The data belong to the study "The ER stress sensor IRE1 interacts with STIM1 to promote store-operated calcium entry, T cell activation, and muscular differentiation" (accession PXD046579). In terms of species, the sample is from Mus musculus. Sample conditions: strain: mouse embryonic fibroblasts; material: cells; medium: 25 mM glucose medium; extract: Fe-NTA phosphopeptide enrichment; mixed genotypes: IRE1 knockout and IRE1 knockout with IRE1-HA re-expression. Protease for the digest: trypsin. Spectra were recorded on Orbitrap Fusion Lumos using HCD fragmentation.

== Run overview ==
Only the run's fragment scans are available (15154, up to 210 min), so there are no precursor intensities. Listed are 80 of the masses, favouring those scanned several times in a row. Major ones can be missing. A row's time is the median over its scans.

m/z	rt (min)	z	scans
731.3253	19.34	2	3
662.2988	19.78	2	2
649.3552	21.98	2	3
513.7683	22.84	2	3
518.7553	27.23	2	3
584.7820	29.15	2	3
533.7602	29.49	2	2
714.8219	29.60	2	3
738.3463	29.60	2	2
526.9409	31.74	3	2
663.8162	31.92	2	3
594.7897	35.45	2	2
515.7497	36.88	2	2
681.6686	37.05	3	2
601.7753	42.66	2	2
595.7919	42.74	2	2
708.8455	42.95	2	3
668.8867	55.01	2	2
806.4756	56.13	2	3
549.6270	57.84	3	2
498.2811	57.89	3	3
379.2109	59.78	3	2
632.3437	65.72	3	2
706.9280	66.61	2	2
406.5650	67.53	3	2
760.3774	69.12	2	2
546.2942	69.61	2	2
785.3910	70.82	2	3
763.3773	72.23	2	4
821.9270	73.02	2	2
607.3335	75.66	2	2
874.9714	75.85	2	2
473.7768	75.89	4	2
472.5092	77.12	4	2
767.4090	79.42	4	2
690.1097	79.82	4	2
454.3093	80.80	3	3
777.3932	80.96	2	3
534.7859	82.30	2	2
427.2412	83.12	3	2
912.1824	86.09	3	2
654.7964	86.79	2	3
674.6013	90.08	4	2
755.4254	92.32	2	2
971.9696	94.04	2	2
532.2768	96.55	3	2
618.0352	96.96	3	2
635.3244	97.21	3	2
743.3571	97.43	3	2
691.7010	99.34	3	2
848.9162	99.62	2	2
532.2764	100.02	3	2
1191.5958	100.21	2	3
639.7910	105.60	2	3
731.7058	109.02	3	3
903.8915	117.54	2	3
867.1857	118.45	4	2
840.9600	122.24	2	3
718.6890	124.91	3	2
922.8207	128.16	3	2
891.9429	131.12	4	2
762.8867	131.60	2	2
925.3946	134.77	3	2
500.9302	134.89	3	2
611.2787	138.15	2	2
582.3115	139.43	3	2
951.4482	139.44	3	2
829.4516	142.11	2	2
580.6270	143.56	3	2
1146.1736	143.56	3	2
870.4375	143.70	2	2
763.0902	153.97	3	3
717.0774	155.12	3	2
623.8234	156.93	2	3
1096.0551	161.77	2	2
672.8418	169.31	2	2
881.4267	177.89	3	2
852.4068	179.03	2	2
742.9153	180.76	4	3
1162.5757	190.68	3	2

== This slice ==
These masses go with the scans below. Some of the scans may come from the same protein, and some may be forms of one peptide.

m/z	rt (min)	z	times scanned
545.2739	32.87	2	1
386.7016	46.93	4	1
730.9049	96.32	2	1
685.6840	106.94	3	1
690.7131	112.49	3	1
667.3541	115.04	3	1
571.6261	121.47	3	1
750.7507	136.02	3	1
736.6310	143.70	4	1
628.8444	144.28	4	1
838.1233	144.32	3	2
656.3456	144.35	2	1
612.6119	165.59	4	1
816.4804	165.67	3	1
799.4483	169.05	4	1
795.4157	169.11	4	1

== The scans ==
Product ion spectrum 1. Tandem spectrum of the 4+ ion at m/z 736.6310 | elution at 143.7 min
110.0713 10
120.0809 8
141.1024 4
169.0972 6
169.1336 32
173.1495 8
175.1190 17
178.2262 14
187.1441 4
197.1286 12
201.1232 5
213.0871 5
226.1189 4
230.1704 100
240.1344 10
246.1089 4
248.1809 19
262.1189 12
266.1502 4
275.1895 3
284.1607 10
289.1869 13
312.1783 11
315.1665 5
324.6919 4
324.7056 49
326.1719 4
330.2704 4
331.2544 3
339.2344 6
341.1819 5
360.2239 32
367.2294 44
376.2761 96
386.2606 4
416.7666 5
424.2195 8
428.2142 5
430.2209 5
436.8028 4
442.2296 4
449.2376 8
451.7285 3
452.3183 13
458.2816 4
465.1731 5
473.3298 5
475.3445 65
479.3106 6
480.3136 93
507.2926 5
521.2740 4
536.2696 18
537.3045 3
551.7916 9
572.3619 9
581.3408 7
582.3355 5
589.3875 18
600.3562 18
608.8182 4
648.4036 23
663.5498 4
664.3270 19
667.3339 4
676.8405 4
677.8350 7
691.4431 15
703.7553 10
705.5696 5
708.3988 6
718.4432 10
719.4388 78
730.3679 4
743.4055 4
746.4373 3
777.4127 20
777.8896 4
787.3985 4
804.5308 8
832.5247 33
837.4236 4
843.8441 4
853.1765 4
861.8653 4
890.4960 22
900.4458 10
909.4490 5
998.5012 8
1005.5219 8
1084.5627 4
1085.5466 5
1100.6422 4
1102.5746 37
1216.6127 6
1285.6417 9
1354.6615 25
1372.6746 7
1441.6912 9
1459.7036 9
First choice: (tmt)-HIPAALPVSGTLSSS(ph)NPDLLQSHHR, 0.85 or (tmt)-HIPAALPVSGTLSS(ph)SNPDLLQSHHR, 0.10
Protein: Rap guanine nucleotide exchange factor 2 (Rapgef2, A0A0A6YWG7)
Explained peaks under the best match:
m/z 110.0713: immonium H
m/z 141.1024: int(PA-CO)
m/z 169.0972: int(PA)
m/z 169.1336: int(PV-CO)
m/z 175.1190: y1
m/z 197.1286: int(PV)
m/z 201.1232: int(LS)
m/z 213.0871: int(PD)
m/z 230.1704: intact tag
m/z 240.1344: int(PAA)
m/z 246.1089: int(SGT)
m/z 266.1502: int(PVS-H2O)
m/z 284.1607: int(PVS)
m/z 289.1869: b3++
m/z 312.1783: y2
m/z 324.7056: b4++
m/z 326.1719: int(PDL)
m/z 339.2344: a1
m/z 341.1819: int(PVSG)
m/z 360.2239: b5++
m/z 367.2294: b1
m/z 416.7666: b6++
m/z 442.2296: int(PVSGT)
m/z 449.2376: y3
m/z 452.3183: a2
m/z 480.3136: b2
m/z 536.2696: y4
m/z 551.7916: y9++
m/z 608.8182: y10++
m/z 648.4036: b4
m/z 664.3270: y5
m/z 691.4431: a5
m/z 719.4388: b5
m/z 777.4127: y6
m/z 804.5308: a6
m/z 832.5247: b6
m/z 837.4236: y15-H3PO4++
m/z 890.4960: y7
m/z 909.4490: y17-H3PO4++
m/z 1005.5219: y8
m/z 1084.5627: y9-H2O
m/z 1085.5466: y9-NH3
m/z 1102.5746: y9
m/z 1216.6127: y10
m/z 1285.6417: y11-H3PO4
m/z 1372.6746: y12-H3PO4
m/z 1459.7036: y13-H3PO4

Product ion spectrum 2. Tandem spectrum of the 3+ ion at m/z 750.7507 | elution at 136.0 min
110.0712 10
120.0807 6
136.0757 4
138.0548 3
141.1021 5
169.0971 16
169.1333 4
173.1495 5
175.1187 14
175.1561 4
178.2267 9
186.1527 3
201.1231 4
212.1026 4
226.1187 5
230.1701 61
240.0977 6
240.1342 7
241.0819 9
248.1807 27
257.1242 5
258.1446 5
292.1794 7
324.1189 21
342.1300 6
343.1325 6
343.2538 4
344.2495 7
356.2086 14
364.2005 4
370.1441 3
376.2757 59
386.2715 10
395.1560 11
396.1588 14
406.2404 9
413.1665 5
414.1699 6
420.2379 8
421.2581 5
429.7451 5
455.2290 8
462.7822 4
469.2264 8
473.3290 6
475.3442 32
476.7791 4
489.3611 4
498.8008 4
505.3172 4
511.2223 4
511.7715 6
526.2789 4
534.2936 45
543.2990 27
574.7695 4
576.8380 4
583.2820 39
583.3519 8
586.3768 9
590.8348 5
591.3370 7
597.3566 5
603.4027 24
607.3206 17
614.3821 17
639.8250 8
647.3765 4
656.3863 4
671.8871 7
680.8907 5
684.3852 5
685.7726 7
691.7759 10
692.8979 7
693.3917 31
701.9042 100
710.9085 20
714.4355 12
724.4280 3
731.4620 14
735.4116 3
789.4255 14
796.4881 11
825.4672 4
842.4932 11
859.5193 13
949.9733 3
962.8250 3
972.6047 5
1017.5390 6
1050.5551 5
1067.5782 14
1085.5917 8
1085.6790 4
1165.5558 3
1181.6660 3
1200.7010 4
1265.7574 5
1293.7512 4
First choice: (tmt)-RQS(ph)QQLDLLQQQVK(tmt), 0.99
Protein: Ankycorbin (Rai14, Q9EP71)
Explained peaks:
m/z 230.1701: intact tag
m/z 292.1794: b3-H3PO4++
m/z 356.2086: b4-H3PO4++
m/z 376.2757: y1
m/z 386.2715: b1
m/z 420.2379: b5-H3PO4++
m/z 469.2264: b5++
m/z 475.3442: y2
m/z 476.7791: b6-H3PO4++
m/z 534.2936: b7-H3PO4++
m/z 574.7695: b7-NH3++
m/z 583.2820: b7++
m/z 583.3519: b3-H3PO4
m/z 586.3768: y3-NH3
m/z 590.8348: b8-H3PO4++
m/z 591.3370: b8-H3PO4++ isotope
m/z 603.4027: y3
m/z 639.8250: b8++
m/z 647.3765: b9-H3PO4++
m/z 714.4355: y4-NH3
m/z 731.4620: y4
m/z 842.4932: y5-NH3
m/z 859.5193: y5
m/z 972.6047: y6
m/z 1067.5782: b7-H3PO4
m/z 1085.6790: y7
m/z 1165.5558: b7
m/z 1293.7512: b9-H3PO4

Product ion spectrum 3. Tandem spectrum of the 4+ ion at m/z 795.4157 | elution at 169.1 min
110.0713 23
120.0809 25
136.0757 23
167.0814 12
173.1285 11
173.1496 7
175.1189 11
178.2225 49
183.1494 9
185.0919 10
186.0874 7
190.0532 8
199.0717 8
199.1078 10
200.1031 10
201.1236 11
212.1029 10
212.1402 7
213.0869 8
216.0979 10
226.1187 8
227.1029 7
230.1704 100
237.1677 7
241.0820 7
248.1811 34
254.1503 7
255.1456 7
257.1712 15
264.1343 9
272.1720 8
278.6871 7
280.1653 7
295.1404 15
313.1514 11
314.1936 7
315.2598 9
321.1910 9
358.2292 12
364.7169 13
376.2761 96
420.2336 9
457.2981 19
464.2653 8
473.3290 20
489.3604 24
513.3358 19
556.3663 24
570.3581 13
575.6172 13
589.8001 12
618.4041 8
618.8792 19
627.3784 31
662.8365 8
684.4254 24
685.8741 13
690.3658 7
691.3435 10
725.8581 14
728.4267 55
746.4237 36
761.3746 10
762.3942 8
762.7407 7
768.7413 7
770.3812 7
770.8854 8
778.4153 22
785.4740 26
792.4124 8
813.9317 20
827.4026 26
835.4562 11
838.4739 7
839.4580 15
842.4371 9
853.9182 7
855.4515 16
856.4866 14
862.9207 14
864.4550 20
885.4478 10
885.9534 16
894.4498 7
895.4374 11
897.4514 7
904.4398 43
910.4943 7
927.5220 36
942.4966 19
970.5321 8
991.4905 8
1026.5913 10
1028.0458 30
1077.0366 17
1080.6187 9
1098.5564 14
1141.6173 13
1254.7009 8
First choice: (tmt)-WRS(ph)LGSLSQGSANATVLDVAQTGGHK(tmt), 0.65 or (tmt)-WRSLGS(ph)LSQGSANATVLDVAQTGGHK(tmt), 0.20 or (tmt)-WRSLGSLS(ph)QGSANATVLDVAQTGGHK(tmt), 0.10
Protein: Rap guanine nucleotide exchange factor 2 (Rapgef2, A0A0A6YWG7)
Explained peaks under the best match:
m/z 110.0713: immonium H
m/z 173.1285: int(SL-CO)
m/z 186.0874: int(QG)
m/z 200.1031: int(AQ)
m/z 201.1236: int(SL)
m/z 216.0979: int(SQ)
m/z 230.1704: intact tag
m/z 257.1712: y2++
m/z 314.1936: y4++
m/z 321.1910: b3-H3PO4++
m/z 364.7169: y5++
m/z 376.2761: y1
m/z 420.2336: y6-NH3++
m/z 464.2653: y7++
m/z 513.3358: y2
m/z 570.3581: y3
m/z 589.8001: b8-H2O++
m/z 627.3784: y4
m/z 662.8365: b9++
m/z 685.8741: b11-H3PO4++
m/z 691.3435: b10++
m/z 725.8581: b11-H2O++
m/z 728.4267: y5
m/z 761.3746: b12-H2O++
m/z 770.3812: b12++
m/z 770.8854: b12++ isotope
m/z 778.4153: b13-H3PO4++
m/z 813.9317: b14-H3PO4++
m/z 827.4026: b13++
m/z 838.4739: y6-H2O
m/z 839.4580: y6-NH3
m/z 853.9182: b14-H2O++
m/z 856.4866: y6
m/z 862.9207: b14++
m/z 864.4550: b15-H3PO4++
m/z 904.4398: b15-H2O++
m/z 910.4943: y7-NH3
m/z 927.5220: y7
m/z 970.5321: b17-H3PO4++
m/z 1026.5913: y8
m/z 1028.0458: b18-H3PO4++
m/z 1077.0366: b18++
m/z 1141.6173: y9
m/z 1254.7009: y10

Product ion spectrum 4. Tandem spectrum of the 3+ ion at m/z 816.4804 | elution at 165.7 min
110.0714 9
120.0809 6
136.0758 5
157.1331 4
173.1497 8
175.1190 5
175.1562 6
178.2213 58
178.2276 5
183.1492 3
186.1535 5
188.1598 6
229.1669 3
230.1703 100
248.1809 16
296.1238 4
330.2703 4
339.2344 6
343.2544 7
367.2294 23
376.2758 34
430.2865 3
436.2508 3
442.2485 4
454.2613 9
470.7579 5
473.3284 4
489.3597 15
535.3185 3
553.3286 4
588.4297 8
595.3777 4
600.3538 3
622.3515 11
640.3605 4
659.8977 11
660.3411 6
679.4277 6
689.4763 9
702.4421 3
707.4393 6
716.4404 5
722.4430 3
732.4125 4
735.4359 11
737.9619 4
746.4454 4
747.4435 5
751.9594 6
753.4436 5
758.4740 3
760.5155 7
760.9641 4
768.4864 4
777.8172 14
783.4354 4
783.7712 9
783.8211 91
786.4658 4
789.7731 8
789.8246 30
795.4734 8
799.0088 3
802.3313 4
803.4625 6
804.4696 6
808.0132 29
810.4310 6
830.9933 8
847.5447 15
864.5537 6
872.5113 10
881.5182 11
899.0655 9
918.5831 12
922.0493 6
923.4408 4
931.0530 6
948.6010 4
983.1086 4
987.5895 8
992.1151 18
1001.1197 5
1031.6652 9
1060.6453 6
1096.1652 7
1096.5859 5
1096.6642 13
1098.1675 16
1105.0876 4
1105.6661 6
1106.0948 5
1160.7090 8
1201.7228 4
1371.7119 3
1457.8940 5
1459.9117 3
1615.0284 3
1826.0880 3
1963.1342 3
First choice: (tmt)-HSVS(ph)LPK(tmt)ELASATVIK(tmt), 0.99
Protein: MICOS complex subunit Mic27 (Apool, Q78IK4)
Explained peaks:
m/z 110.0714: immonium H
m/z 230.1703: intact tag
m/z 339.2344: a1
m/z 367.2294: b1
m/z 376.2758: y1
m/z 436.2508: b2-H2O
m/z 454.2613: b2
m/z 489.3597: y2
m/z 535.3185: b3-H2O
m/z 553.3286: b3
m/z 588.4297: y3
m/z 595.3777: b7-H3PO4++
m/z 622.3515: b4-H3PO4
m/z 659.8977: b8-H3PO4++
m/z 689.4763: y4
m/z 716.4404: b9-H3PO4++
m/z 735.4359: b5-H3PO4
m/z 751.9594: b10-H3PO4++
m/z 760.5155: y5
m/z 768.4864: int(PK(tmt)ELA)
m/z 783.8211: precursor-H3PO4+++
m/z 795.4734: b11-H3PO4++
m/z 799.0088: y11-H2O++
m/z 808.0132: y11++
m/z 830.9933: b12-H3PO4++
m/z 847.5447: y6
m/z 864.5537: y12++
m/z 881.5182: b13-H3PO4++
m/z 899.0655: y13-H3PO4++
m/z 918.5831: y7
m/z 931.0530: b14-H3PO4++
m/z 948.6010: y14-H3PO4++
m/z 987.5895: b15-H3PO4++
m/z 992.1151: y15-H3PO4++
m/z 1031.6652: y8
m/z 1160.7090: y9
m/z 1615.0284: y11

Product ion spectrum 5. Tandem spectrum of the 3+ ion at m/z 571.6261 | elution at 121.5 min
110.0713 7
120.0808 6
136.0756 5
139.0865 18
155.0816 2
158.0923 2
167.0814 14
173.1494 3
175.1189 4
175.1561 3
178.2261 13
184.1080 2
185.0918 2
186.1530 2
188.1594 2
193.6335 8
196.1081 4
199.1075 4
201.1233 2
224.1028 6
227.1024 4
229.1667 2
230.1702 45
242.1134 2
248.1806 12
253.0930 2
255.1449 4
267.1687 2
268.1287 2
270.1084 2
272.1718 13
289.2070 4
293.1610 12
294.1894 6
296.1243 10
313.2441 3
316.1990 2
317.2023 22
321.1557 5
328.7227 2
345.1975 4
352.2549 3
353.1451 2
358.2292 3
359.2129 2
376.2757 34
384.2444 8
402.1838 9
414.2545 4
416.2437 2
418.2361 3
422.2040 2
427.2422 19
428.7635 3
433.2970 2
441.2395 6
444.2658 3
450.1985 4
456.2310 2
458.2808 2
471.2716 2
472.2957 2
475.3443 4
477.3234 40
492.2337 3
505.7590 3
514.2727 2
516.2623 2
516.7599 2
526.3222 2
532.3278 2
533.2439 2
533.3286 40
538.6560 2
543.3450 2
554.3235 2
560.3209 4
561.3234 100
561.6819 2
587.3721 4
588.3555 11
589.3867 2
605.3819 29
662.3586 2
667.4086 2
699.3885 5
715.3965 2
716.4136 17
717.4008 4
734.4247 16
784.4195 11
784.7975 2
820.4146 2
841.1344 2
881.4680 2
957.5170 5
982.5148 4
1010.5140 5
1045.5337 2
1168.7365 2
First choice: (tmt)-SPFPGS(ph)PEQTK(tmt), 0.99
Protein: tRNA (guanine-N(7)-)-methyltransferase non-catalytic subunit WDR4 (Wdr4, Q9EP82)
Explained peaks:
m/z 120.0808: immonium F
m/z 155.0816: int(PG)
m/z 199.1075: int(PE-CO)
m/z 227.1024: int(PE)
m/z 230.1702: intact tag
m/z 289.2070: a1
m/z 294.1894: y3-H2O++
m/z 317.2023: b1
m/z 376.2757: y1
m/z 414.2545: b2
m/z 416.2437: y5++
m/z 477.3234: y2
m/z 533.3286: a3
m/z 561.3234: b3
m/z 587.3721: y3-H2O
m/z 588.3555: y3-NH3
m/z 605.3819: y3
m/z 715.3965: b5
m/z 716.4136: y4-H2O
m/z 717.4008: y4-NH3
m/z 734.4247: y4
m/z 784.4195: b6-H3PO4
m/z 881.4680: b7-H3PO4
m/z 957.5170: y7-H3PO4
m/z 1010.5140: b8-H3PO4

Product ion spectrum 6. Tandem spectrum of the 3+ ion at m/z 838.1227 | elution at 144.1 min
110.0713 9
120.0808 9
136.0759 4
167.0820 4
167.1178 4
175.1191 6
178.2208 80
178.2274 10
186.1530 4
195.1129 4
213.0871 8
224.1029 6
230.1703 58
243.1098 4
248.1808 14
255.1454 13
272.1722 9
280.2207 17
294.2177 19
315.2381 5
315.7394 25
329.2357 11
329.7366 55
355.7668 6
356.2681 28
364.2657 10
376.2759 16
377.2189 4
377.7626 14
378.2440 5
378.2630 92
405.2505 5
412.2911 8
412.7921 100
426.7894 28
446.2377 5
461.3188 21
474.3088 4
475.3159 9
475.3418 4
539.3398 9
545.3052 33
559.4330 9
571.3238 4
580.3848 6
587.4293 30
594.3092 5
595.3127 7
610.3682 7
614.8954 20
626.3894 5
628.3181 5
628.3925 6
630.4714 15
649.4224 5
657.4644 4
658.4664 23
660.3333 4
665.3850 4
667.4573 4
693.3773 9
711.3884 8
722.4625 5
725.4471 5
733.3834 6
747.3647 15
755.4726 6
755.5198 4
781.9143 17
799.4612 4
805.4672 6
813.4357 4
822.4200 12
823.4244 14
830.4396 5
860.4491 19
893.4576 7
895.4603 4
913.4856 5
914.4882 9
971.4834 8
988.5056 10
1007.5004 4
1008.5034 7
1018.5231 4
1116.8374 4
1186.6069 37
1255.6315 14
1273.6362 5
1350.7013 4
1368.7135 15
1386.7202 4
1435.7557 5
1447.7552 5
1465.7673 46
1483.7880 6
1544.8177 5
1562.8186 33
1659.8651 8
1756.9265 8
First choice: (tmt)-K(tmt)APPPPIS(ph)PTQLSDVSSPR, 0.99
Protein: Ankycorbin (Rai14, Q9EP71)
Explained peaks:
m/z 167.1178: int(PP-CO)
m/z 175.1191: y1
m/z 195.1129: int(PP)
m/z 230.1703: intact tag
m/z 255.1454: y2-NH3
m/z 272.1722: y2
m/z 294.2177: b1++
m/z 329.7366: b2++
m/z 378.2630: b3++
m/z 405.2505: int(PPPI)
m/z 426.7894: b4++
m/z 446.2377: y4
m/z 475.3159: b5++
m/z 545.3052: y5
m/z 559.4330: a1
m/z 580.3848: b7++
m/z 587.4293: b1
m/z 614.8954: b8-H3PO4++
m/z 628.3181: y12-H3PO4++
m/z 630.4714: a2
m/z 658.4664: b2
m/z 660.3333: y6
m/z 733.3834: y14-H3PO4++
m/z 747.3647: y7
m/z 755.5198: b3
m/z 781.9143: y15-H3PO4++
m/z 805.4672: precursor-H3PO4+++
m/z 830.4396: y16-H3PO4++
m/z 860.4491: y8
m/z 914.4882: y18-H3PO4++
m/z 971.4834: y9-NH3
m/z 988.5056: y9
m/z 1186.6069: y11
m/z 1255.6315: y12-H3PO4
m/z 1368.7135: y13-H3PO4
m/z 1465.7673: y14-H3PO4
m/z 1562.8186: y15-H3PO4
m/z 1659.8651: y16-H3PO4
m/z 1756.9265: y17-H3PO4

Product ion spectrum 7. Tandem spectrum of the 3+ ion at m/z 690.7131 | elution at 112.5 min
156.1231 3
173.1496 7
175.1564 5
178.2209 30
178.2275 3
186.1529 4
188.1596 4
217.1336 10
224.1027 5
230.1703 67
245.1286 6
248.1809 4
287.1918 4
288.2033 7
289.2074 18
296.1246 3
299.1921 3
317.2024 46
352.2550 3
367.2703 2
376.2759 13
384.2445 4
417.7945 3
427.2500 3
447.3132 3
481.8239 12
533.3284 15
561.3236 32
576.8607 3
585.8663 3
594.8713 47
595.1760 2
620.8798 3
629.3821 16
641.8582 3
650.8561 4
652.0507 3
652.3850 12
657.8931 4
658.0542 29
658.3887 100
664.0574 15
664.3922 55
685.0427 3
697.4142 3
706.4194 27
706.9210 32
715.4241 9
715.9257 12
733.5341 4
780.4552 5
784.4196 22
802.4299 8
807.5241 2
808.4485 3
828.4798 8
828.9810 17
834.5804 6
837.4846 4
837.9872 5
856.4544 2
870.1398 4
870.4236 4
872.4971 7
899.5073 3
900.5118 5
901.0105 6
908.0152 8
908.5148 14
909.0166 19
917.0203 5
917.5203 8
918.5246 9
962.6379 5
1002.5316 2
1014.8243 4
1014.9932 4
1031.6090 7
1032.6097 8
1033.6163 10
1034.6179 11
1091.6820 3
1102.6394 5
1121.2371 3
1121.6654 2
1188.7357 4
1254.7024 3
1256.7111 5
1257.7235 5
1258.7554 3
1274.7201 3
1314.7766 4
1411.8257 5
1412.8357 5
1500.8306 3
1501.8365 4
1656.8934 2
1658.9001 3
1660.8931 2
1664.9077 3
Compared with scan 5, the neutral mass is about 357.26 Da heavier. The peaks in common include scan 5's b1, b3 and y1. Moved by the same mass, divided by the ion's charge: scan 5's y2 to 834.5804 (y3 here), y3 to 962.6379 (y4 here), y4 to 1091.6820 (y5 here), y5++ to 594.8713 (y6++ here).
First choice: (tmt)-SPFPGS(ph)PEQTK(tmt)K(tmt), 0.99
Protein: tRNA (guanine-N(7)-)-methyltransferase non-catalytic subunit WDR4 (Wdr4, Q9EP82)
Explained peaks:
m/z 217.1336: int(PF-CO)
m/z 230.1703: intact tag
m/z 245.1286: int(PF)
m/z 289.2074: a1
m/z 317.2024: b1
m/z 367.2703: y2++
m/z 376.2759: y1
m/z 417.7945: y3++
m/z 481.8239: y4++
m/z 533.3284: a3
m/z 561.3236: b3
m/z 585.8663: y6-H2O++
m/z 594.8713: y6++
m/z 629.3821: y7-H3PO4++
m/z 657.8931: y8-H3PO4++
m/z 658.0542: precursor-H3PO4+++
m/z 685.0427: precursor-NH3+++
m/z 706.4194: y9-H3PO4++
m/z 706.9210: y9-H3PO4++ isotope
m/z 733.5341: y2
m/z 784.4196: b6-H3PO4
m/z 828.4798: y11-H3PO4++
m/z 834.5804: y3
m/z 962.6379: y4
m/z 1091.6820: y5
m/z 1188.7357: y6
m/z 1314.7766: y8-H3PO4
m/z 1411.8257: y9-H3PO4
m/z 1412.8357: y9-H3PO4 isotope

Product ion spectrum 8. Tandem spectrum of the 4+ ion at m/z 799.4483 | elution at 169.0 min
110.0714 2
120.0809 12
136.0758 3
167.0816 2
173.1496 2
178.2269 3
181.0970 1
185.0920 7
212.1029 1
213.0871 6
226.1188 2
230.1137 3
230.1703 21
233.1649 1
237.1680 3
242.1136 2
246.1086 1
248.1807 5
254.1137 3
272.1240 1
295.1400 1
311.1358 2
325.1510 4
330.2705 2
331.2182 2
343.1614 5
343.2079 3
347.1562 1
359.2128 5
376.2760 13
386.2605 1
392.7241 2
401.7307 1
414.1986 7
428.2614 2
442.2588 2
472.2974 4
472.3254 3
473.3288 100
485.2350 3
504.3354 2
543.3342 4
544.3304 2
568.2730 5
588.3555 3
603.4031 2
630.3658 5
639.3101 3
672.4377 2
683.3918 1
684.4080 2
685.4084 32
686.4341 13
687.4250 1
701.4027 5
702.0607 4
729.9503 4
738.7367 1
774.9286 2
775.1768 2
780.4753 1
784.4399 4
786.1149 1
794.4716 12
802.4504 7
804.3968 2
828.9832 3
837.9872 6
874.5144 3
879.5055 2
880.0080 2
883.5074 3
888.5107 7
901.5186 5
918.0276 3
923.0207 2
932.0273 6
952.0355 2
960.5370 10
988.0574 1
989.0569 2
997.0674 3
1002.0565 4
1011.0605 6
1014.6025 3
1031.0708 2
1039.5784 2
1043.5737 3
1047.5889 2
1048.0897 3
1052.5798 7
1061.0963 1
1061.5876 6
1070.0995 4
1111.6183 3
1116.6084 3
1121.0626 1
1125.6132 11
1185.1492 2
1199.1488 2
First choice: (tmt)-ELASATVIK(tmt)SESTSGTTQFIPDPK(tmt), 0.99
Protein: MICOS complex subunit Mic27 (Apool, Q78IK4)
Explained peaks:
m/z 120.0809: immonium F
m/z 185.0920: int(PD-CO)
m/z 212.1029: int(TQ-H2O)
m/z 213.0871: int(PD)
m/z 230.1137: int(TQ)
m/z 230.1703: intact tag
m/z 237.1680: y2++
m/z 246.1086: int(TSG)
m/z 331.2182: a1
m/z 343.2079: y4++
m/z 347.1562: int(TSGT)
m/z 359.2128: b1
m/z 376.2760: y1
m/z 472.2974: b2
m/z 473.3288: y2
m/z 543.3342: b3
m/z 588.3555: y3
m/z 630.3658: b4
m/z 683.3918: b5-H2O
m/z 685.4084: y4
m/z 686.4341: b9++
m/z 687.4250: int(IK(tmt)SE)
m/z 701.4027: b5
m/z 729.9503: b10++
m/z 780.4753: y5-H2O
m/z 784.4399: b6-H2O
m/z 794.4716: b11++
m/z 802.4504: b6
m/z 828.9832: b12-H2O++
m/z 837.9872: b12++
m/z 879.5055: b13-H2O++
m/z 880.0080: b13-H2O++ isotope
m/z 883.5074: b7-H2O
m/z 888.5107: b13++
m/z 901.5186: b7
m/z 923.0207: b14-H2O++
m/z 932.0273: b14++
m/z 960.5370: b15++
m/z 1002.0565: b16-H2O++
m/z 1011.0605: b16++
m/z 1014.6025: b8
m/z 1052.5798: b17-H2O++
m/z 1061.5876: b17++
m/z 1116.6084: b18-H2O++
m/z 1125.6132: b18++
m/z 1199.1488: b19++

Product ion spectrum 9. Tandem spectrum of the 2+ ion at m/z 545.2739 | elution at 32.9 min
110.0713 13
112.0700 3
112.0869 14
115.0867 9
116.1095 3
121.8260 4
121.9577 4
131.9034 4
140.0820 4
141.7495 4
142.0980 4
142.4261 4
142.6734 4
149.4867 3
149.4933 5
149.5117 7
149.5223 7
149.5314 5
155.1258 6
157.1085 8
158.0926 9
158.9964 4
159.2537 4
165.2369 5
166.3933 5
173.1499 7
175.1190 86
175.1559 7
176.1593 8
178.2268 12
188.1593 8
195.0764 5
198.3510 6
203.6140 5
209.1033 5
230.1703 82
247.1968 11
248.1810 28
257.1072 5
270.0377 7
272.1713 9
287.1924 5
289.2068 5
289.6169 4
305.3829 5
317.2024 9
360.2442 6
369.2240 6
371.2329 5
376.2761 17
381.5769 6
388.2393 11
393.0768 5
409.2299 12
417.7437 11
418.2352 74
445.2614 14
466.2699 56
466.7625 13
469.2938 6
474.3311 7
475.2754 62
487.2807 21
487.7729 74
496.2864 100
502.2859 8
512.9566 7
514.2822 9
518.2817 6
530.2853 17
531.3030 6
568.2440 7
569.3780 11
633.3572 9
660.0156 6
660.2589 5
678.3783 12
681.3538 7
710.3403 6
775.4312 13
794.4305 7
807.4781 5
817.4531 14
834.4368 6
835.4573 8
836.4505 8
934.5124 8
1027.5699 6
First choice: (tmt)-SAGS(ph)FRR, 0.50
Protein: Rap guanine nucleotide exchange factor 2 (Rapgef2, A0A0A6YWG7), if the peptide is right
Explained peaks:
m/z 112.0869: immonium R-NH3
m/z 157.1085: y1-H2O
m/z 158.0926: y1-NH3
m/z 175.1190: y1
m/z 230.1703: intact tag
m/z 289.2068: a1
m/z 317.2024: b1
m/z 360.2442: a2
m/z 388.2393: b2
m/z 409.2299: b6-H3PO4++
m/z 445.2614: b3
m/z 496.2864: precursor-H3PO4++
m/z 514.2822: b4-H3PO4
m/z 817.4531: b6-H3PO4

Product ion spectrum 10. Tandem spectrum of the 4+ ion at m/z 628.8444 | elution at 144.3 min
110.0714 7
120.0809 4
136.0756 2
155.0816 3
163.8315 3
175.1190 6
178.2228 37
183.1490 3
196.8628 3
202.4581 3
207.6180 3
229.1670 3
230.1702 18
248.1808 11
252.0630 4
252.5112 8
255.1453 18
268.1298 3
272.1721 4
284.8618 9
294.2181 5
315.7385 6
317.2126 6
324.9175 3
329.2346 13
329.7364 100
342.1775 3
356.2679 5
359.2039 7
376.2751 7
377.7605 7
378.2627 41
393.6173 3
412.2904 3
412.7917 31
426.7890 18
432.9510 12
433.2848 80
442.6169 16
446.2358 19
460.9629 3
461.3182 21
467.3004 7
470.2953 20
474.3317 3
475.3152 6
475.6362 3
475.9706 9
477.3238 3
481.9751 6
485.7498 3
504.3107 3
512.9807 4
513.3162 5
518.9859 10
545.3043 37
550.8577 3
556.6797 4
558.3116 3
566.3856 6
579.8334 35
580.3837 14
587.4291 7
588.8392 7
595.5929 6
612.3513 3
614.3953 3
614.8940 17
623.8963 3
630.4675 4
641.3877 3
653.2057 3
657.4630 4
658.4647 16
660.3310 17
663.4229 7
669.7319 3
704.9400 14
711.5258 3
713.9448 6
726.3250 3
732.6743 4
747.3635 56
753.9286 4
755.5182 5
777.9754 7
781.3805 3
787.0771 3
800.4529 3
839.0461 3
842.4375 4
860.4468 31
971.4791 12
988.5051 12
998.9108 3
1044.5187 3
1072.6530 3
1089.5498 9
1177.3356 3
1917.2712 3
Same neutral mass as scan 6, at another charge and at about the same time. The peaks in common include that scan's y1, y2, y4, y5, y6, y7, y8 and y9.
First choice: (tmt)-K(tmt)APPPPIS(ph)PTQLSDVSSPR, 0.99
Protein: Ankycorbin (Rai14, Q9EP71)
Explained peaks:
m/z 175.1190: y1
m/z 230.1702: intact tag
m/z 255.1453: y2-NH3
m/z 272.1721: y2
m/z 294.2181: b1++
m/z 329.7364: b2++
m/z 342.1775: y3-NH3
m/z 359.2039: y3
m/z 378.2627: b3++
m/z 426.7890: b4++
m/z 446.2358: y4
m/z 475.3152: b5++
m/z 485.7498: y9-H2O++
m/z 545.3043: y5
m/z 580.3837: b7++
m/z 587.4291: b1
m/z 614.8940: b8-H3PO4++
m/z 630.4675: a2
m/z 658.4647: b2
m/z 660.3310: y6
m/z 663.4229: b9-H3PO4++
m/z 713.9448: b10-H3PO4++
m/z 747.3635: y7
m/z 753.9286: b10-H2O++
m/z 755.5182: b3
m/z 777.9754: b11-H3PO4++
m/z 842.4375: y8-H2O
m/z 860.4468: y8
m/z 971.4791: y9-NH3
m/z 988.5051: y9
m/z 1089.5498: y10

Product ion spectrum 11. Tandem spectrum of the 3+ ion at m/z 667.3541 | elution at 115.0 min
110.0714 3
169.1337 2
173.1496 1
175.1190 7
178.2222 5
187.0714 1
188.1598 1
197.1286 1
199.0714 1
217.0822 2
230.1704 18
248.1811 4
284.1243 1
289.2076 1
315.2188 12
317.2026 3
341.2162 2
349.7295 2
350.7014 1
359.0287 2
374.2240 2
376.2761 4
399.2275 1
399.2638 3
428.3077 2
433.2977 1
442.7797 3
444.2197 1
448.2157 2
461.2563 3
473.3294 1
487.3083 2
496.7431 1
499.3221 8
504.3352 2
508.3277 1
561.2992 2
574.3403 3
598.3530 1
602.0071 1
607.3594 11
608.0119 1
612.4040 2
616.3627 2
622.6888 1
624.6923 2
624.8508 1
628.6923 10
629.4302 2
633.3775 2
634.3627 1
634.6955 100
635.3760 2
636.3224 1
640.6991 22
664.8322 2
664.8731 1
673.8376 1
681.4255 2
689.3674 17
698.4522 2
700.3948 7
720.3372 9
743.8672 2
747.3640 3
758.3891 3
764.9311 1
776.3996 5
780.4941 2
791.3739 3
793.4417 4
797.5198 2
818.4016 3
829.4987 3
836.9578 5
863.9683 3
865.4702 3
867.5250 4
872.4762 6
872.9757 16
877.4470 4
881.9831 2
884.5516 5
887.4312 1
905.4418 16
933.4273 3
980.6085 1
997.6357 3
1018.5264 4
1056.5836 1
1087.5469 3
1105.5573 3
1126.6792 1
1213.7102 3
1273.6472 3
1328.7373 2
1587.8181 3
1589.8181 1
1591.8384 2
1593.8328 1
First choice: (tmt)-SGSLDSELSVS(ph)PK(tmt)R, 0.99
Protein: A-kinase anchor protein 13 (Akap13, E9Q394)
Explained peaks:
m/z 175.1190: y1
m/z 199.0714: int(SE-H2O)
m/z 217.0822: int(SE)
m/z 230.1704: intact tag
m/z 289.2076: a1
m/z 315.2188: y3++
m/z 317.2026: b1
m/z 349.7295: y4-H3PO4++
m/z 374.2240: b2
m/z 399.2638: y5-H3PO4++
m/z 442.7797: y6-H3PO4++
m/z 461.2563: b3
m/z 499.3221: y7-H3PO4++
m/z 574.3403: b4
m/z 607.3594: y9-H3PO4++
m/z 612.4040: y3-NH3
m/z 629.4302: y3
m/z 634.6955: precursor-H3PO4+++
m/z 664.8731: y10-H3PO4++
m/z 689.3674: b5
m/z 698.4522: y4-H3PO4
m/z 758.3891: b6-H2O
m/z 764.9311: y12-H3PO4++
m/z 776.3996: b6
m/z 793.4417: y13-H3PO4++
m/z 797.5198: y5-H3PO4
m/z 877.4470: a7
m/z 884.5516: y6-H3PO4
m/z 887.4312: b7-H2O
m/z 905.4418: b7
m/z 997.6357: y7-H3PO4
m/z 1018.5264: b8
m/z 1087.5469: b9-H2O
m/z 1105.5573: b9
m/z 1126.6792: y8-H3PO4
m/z 1213.7102: y9-H3PO4
m/z 1273.6472: b11-H3PO4
m/z 1328.7373: y10-H3PO4

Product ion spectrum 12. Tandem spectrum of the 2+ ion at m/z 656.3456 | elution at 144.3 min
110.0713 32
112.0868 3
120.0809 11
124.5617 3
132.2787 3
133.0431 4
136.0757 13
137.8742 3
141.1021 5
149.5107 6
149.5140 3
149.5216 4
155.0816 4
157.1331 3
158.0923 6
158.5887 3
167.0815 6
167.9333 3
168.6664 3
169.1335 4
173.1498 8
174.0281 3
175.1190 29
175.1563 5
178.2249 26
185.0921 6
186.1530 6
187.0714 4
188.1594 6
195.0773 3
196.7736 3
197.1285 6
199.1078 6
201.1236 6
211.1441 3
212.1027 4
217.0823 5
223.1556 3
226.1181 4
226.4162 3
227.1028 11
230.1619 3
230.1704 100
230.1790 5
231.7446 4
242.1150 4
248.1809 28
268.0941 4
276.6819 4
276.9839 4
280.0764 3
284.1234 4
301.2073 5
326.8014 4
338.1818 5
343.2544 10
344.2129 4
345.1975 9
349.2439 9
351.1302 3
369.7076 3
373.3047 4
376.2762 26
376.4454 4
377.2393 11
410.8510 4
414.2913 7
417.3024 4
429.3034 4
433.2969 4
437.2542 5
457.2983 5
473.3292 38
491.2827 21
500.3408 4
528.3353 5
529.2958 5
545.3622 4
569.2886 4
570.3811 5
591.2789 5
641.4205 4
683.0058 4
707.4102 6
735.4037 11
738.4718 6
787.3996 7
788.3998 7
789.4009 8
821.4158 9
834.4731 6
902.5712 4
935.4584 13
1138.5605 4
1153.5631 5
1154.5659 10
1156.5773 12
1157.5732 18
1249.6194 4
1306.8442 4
First choice: (tmt)-FNPFVTSDR, 0.50
Protein: Large ribosomal subunit protein uL24 (Rpl26, P61255), if the peptide is right
Explained peaks:
m/z 112.0868: immonium R-NH3
m/z 120.0809: immonium F
m/z 158.0923: y1-NH3
m/z 175.1190: y1
m/z 230.1704: intact tag
m/z 349.2439: a1
m/z 377.2393: b1
m/z 491.2827: b2
m/z 707.4102: a4
m/z 735.4037: b4
m/z 821.4158: y7
m/z 834.4731: b5
m/z 935.4584: y8

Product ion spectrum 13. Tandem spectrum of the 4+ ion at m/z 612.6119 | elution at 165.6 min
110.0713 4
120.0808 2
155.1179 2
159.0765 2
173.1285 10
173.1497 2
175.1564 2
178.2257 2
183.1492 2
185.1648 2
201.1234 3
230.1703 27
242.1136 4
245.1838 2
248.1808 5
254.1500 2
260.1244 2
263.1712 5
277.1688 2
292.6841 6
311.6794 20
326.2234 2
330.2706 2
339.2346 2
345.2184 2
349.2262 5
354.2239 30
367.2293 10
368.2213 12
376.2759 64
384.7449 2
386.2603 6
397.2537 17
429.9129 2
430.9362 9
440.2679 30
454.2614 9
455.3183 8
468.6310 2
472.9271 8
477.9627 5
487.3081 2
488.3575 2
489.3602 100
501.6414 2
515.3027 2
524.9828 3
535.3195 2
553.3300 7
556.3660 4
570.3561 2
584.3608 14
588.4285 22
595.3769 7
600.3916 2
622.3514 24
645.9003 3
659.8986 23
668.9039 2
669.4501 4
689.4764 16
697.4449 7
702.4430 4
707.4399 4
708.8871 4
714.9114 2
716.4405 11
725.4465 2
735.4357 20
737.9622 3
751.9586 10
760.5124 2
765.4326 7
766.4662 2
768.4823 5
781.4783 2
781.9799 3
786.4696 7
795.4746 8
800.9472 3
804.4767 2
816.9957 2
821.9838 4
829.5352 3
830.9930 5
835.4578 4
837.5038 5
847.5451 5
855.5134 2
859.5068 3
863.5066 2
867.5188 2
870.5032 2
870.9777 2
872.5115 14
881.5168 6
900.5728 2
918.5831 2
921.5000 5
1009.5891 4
Same neutral mass as scan 4, in a different charge state and at about the same time. Recurring here: scan 4's b3, y1, y2, y3, y4, y5, y6 and y7.
First choice: (tmt)-HSVS(ph)LPK(tmt)ELASATVIK(tmt), 0.99
Protein: MICOS complex subunit Mic27 (Apool, Q78IK4)
Explained peaks:
m/z 110.0713: immonium H
m/z 159.0765: int(AS)
m/z 173.1285: int(TV-CO)
m/z 201.1234: int(TV)
m/z 230.1703: intact tag
m/z 242.1136: int(SAT-H2O)
m/z 245.1838: y2++
m/z 260.1244: int(SAT)
m/z 277.1688: b3++
m/z 311.6794: b4-H3PO4++
m/z 339.2346: a1
m/z 367.2293: b1
m/z 368.2213: b5-H3PO4++
m/z 376.2759: y1
m/z 429.9129: b7+++
m/z 454.2614: b2
m/z 455.3183: int(PK(tmt))
m/z 472.9271: b8+++
m/z 487.3081: int(K(tmt)E)
m/z 489.3602: y2
m/z 535.3195: b3-H2O
m/z 553.3300: b3
m/z 584.3608: int(PK(tmt)E)
m/z 588.4285: y3
m/z 595.3769: b7-H3PO4++
m/z 600.3916: int(K(tmt)EL)
m/z 622.3514: b4-H3PO4
m/z 659.8986: b8-H3PO4++
m/z 689.4764: y4
m/z 697.4449: int(LPK(tmt)E)
m/z 708.8871: b8++
m/z 716.4405: b9-H3PO4++
m/z 735.4357: b5-H3PO4
m/z 751.9586: b10-H3PO4++
m/z 760.5124: y5
m/z 765.4326: b9++
m/z 768.4823: int(PK(tmt)ELA)
m/z 795.4746: b11-H3PO4++
m/z 800.9472: b10++
m/z 829.5352: y6-H2O
m/z 830.9930: b12-H3PO4++
m/z 835.4578: b11-H2O++
m/z 847.5451: y6
m/z 855.5134: int(PK(tmt)ELAS)
m/z 870.9777: b12-H2O++
m/z 881.5168: b13-H3PO4++
m/z 900.5728: y7-H2O
m/z 918.5831: y7
m/z 921.5000: b13-H2O++

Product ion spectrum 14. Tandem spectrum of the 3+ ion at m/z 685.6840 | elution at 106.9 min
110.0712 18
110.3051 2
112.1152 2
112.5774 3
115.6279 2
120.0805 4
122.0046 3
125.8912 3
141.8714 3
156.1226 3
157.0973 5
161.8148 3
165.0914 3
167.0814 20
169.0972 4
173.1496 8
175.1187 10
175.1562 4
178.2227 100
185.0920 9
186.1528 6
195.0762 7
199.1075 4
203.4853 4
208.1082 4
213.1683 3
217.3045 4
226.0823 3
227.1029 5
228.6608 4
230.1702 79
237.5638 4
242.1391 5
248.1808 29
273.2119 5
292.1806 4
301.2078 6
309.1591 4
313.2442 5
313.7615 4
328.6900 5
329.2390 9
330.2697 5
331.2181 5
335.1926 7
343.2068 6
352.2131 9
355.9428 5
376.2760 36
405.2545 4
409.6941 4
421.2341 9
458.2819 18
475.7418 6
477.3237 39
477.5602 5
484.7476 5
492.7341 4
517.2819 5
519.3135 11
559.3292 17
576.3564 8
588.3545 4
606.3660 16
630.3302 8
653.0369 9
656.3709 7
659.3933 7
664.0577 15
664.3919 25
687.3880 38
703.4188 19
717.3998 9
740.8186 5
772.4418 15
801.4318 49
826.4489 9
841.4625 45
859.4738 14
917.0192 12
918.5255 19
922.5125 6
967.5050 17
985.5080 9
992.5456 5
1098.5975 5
First choice: (tmt)-VETQNPSLSS(ph)PETK(tmt), 0.95 or (tmt)-VETQNPSLS(ph)SPETK(tmt), 0.05
Protein: A-kinase anchor protein 13 (Akap13, E9Q394)
Explained peaks under the best match:
m/z 230.1702: intact tag
m/z 329.2390: b1
m/z 343.2068: y4-H2O++
m/z 352.2131: y4++
m/z 376.2760: y1
m/z 458.2819: b2
m/z 477.3237: y2
m/z 559.3292: b3
m/z 588.3545: y3-H2O
m/z 606.3660: y3
m/z 659.3933: a4
m/z 687.3880: b4
m/z 703.4188: y4
m/z 772.4418: y5-H3PO4
m/z 801.4318: b5
m/z 859.4738: y6-H3PO4
m/z 967.5050: b7-H2O
m/z 985.5080: b7
m/z 1098.5975: b8

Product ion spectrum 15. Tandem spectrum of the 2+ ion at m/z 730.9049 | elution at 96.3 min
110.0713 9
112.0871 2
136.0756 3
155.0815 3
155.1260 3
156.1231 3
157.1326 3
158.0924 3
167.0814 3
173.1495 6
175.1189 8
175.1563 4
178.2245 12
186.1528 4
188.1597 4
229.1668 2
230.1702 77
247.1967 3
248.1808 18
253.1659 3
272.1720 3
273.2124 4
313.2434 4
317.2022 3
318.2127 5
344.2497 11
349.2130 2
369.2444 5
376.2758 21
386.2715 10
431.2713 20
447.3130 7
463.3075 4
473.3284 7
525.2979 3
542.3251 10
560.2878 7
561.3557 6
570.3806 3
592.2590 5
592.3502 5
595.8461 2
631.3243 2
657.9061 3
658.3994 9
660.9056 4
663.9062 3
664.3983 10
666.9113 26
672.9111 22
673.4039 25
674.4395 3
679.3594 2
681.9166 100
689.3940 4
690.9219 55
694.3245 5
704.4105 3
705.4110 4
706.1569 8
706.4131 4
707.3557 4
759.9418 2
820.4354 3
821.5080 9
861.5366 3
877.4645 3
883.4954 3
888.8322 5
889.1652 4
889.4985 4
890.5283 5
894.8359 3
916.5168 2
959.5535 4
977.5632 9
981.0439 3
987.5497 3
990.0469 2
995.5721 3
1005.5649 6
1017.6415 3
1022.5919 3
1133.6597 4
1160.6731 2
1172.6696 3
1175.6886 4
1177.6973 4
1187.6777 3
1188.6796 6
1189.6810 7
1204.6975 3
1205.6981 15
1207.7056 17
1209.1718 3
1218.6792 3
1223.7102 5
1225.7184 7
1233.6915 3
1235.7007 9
First choice: (tmt)-RSS(ph)FLNAK(tmt), 0.90 or (tmt)-RS(ph)SFLNAK(tmt), 0.10
Protein: Rap guanine nucleotide exchange factor 2 (Rapgef2, A0A0A6YWG7)
Explained peaks under the best match:
m/z 112.0871: immonium R-NH3
m/z 230.1702: intact tag
m/z 376.2758: y1
m/z 386.2715: b1
m/z 447.3130: y2
m/z 542.3251: b3-H3PO4
m/z 561.3557: y3
m/z 674.4395: y4
m/z 681.9166: precursor-H3PO4++
m/z 689.3940: b4-H3PO4
m/z 821.5080: y5
m/z 890.5283: y6-H3PO4
m/z 916.5168: b6-H3PO4
m/z 977.5632: y7-H3PO4
m/z 987.5497: b7-H3PO4

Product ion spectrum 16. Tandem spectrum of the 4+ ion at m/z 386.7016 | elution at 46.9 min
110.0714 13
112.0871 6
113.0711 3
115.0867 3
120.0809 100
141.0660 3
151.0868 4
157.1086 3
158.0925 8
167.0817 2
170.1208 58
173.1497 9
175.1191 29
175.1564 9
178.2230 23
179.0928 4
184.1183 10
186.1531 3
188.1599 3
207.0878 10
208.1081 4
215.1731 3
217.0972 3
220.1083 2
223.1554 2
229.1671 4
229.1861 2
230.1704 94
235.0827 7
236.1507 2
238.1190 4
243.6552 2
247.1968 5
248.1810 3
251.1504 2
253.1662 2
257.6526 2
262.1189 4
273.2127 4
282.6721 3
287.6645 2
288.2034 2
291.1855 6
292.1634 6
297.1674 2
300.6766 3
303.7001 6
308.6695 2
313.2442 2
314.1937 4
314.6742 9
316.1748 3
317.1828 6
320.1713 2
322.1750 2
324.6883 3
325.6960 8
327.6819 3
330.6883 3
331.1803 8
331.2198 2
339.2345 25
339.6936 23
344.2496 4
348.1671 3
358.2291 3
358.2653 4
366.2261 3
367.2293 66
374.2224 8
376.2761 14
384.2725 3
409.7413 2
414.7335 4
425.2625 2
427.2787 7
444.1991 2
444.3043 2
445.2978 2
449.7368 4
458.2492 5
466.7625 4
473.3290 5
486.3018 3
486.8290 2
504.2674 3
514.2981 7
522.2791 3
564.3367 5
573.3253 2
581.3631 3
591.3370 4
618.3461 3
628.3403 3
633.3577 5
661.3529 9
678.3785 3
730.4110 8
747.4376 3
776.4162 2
First choice: (tmt)-HFNAPS(ph)HIRR, 0.99
Protein: Large ribosomal subunit protein uL24 (Rpl26, P61255)
Explained peaks:
m/z 110.0714: immonium H
m/z 112.0871: immonium R-NH3
m/z 120.0809: immonium F
m/z 157.1086: y1-H2O
m/z 158.0925: y1-NH3
m/z 175.1191: y1
m/z 184.1183: b1++
m/z 223.1554: int(HI-CO)
m/z 230.1704: intact tag
m/z 251.1504: int(HI)
m/z 257.6526: b2++
m/z 262.1189: int(FN)
m/z 282.6721: y4-NH3++
m/z 291.1855: y4++
m/z 314.1937: y2-NH3
m/z 314.6742: b3++
m/z 325.6960: y5-H3PO4++
m/z 331.2198: y2
m/z 339.2345: a1
m/z 367.2293: b1
m/z 374.2224: y6-H3PO4++
m/z 409.7413: y7-H3PO4++
m/z 427.2787: y3-NH3
m/z 444.3043: y3
m/z 466.7625: y8-H3PO4++
m/z 486.3018: a2
m/z 514.2981: b2
m/z 564.3367: y4-NH3
m/z 581.3631: y4
m/z 628.3403: b3
m/z 747.4376: y6-H3PO4

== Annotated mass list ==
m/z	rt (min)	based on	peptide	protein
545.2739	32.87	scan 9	(tmt)-SAGS(ph)FRR (uncertain)	Rapgef2, if the peptide is right
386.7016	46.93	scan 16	(tmt)-HFNAPS(ph)HIRR	Rpl26
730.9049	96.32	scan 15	(tmt)-RSS(ph)FLNAK(tmt) (site uncertain)	Rapgef2
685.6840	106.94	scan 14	(tmt)-VETQNPSLSS(ph)PETK(tmt) (site uncertain)	Akap13
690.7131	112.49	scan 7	(tmt)-SPFPGS(ph)PEQTK(tmt)K(tmt)	Wdr4
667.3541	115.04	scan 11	(tmt)-SGSLDSELSVS(ph)PK(tmt)R	Akap13
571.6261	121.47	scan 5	(tmt)-SPFPGS(ph)PEQTK(tmt)	Wdr4
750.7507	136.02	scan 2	(tmt)-RQS(ph)QQLDLLQQQVK(tmt)	Rai14
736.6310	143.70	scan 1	(tmt)-HIPAALPVSGTLSSS(ph)NPDLLQSHHR (site uncertain)	Rapgef2
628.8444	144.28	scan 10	(tmt)-K(tmt)APPPPIS(ph)PTQLSDVSSPR	Rai14
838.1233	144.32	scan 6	(tmt)-K(tmt)APPPPIS(ph)PTQLSDVSSPR	Rai14
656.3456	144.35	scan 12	(tmt)-FNPFVTSDR (uncertain)	Rpl26, if the peptide is right
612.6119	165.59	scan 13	(tmt)-HSVS(ph)LPK(tmt)ELASATVIK(tmt)	Apool
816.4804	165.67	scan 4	(tmt)-HSVS(ph)LPK(tmt)ELASATVIK(tmt)	Apool
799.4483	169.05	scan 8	(tmt)-ELASATVIK(tmt)SESTSGTTQFIPDPK(tmt)	Apool
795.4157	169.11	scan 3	(tmt)-WRS(ph)LGSLSQGSANATVLDVAQTGGHK(tmt) (site uncertain)	Rapgef2

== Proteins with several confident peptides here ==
- Scans 1, 3 and 15: 3 peptides of Rap guanine nucleotide exchange factor 2 (Rapgef2, A0A0A6YWG7). These scans cover residues 719-743, 1076-1101 and 1106-1113 of its 1644 residues. Scan 9 may belong here too.
- Scans 2, 6 and 10: 2 peptides of Ankycorbin (Rai14, Q9EP71). These scans cover residues 274-292 and 912-925 of its 979 residues.
- Scans 4, 8 and 13: 2 peptides of MICOS complex subunit Mic27 (Apool, Q78IK4). These scans cover residues 216-246 of its 265 residues.
- Scans 5 and 7: 2 peptides of tRNA (guanine-N(7)-)-methyltransferase non-catalytic subunit WDR4 (Wdr4, Q9EP82). These scans cover residues 392-403 of its 413 residues.
- Scans 11 and 14: 2 peptides of A-kinase anchor protein 13 (Akap13, E9Q394). These scans cover residues 1244-1257 and 2682-2695 of its 2776 residues.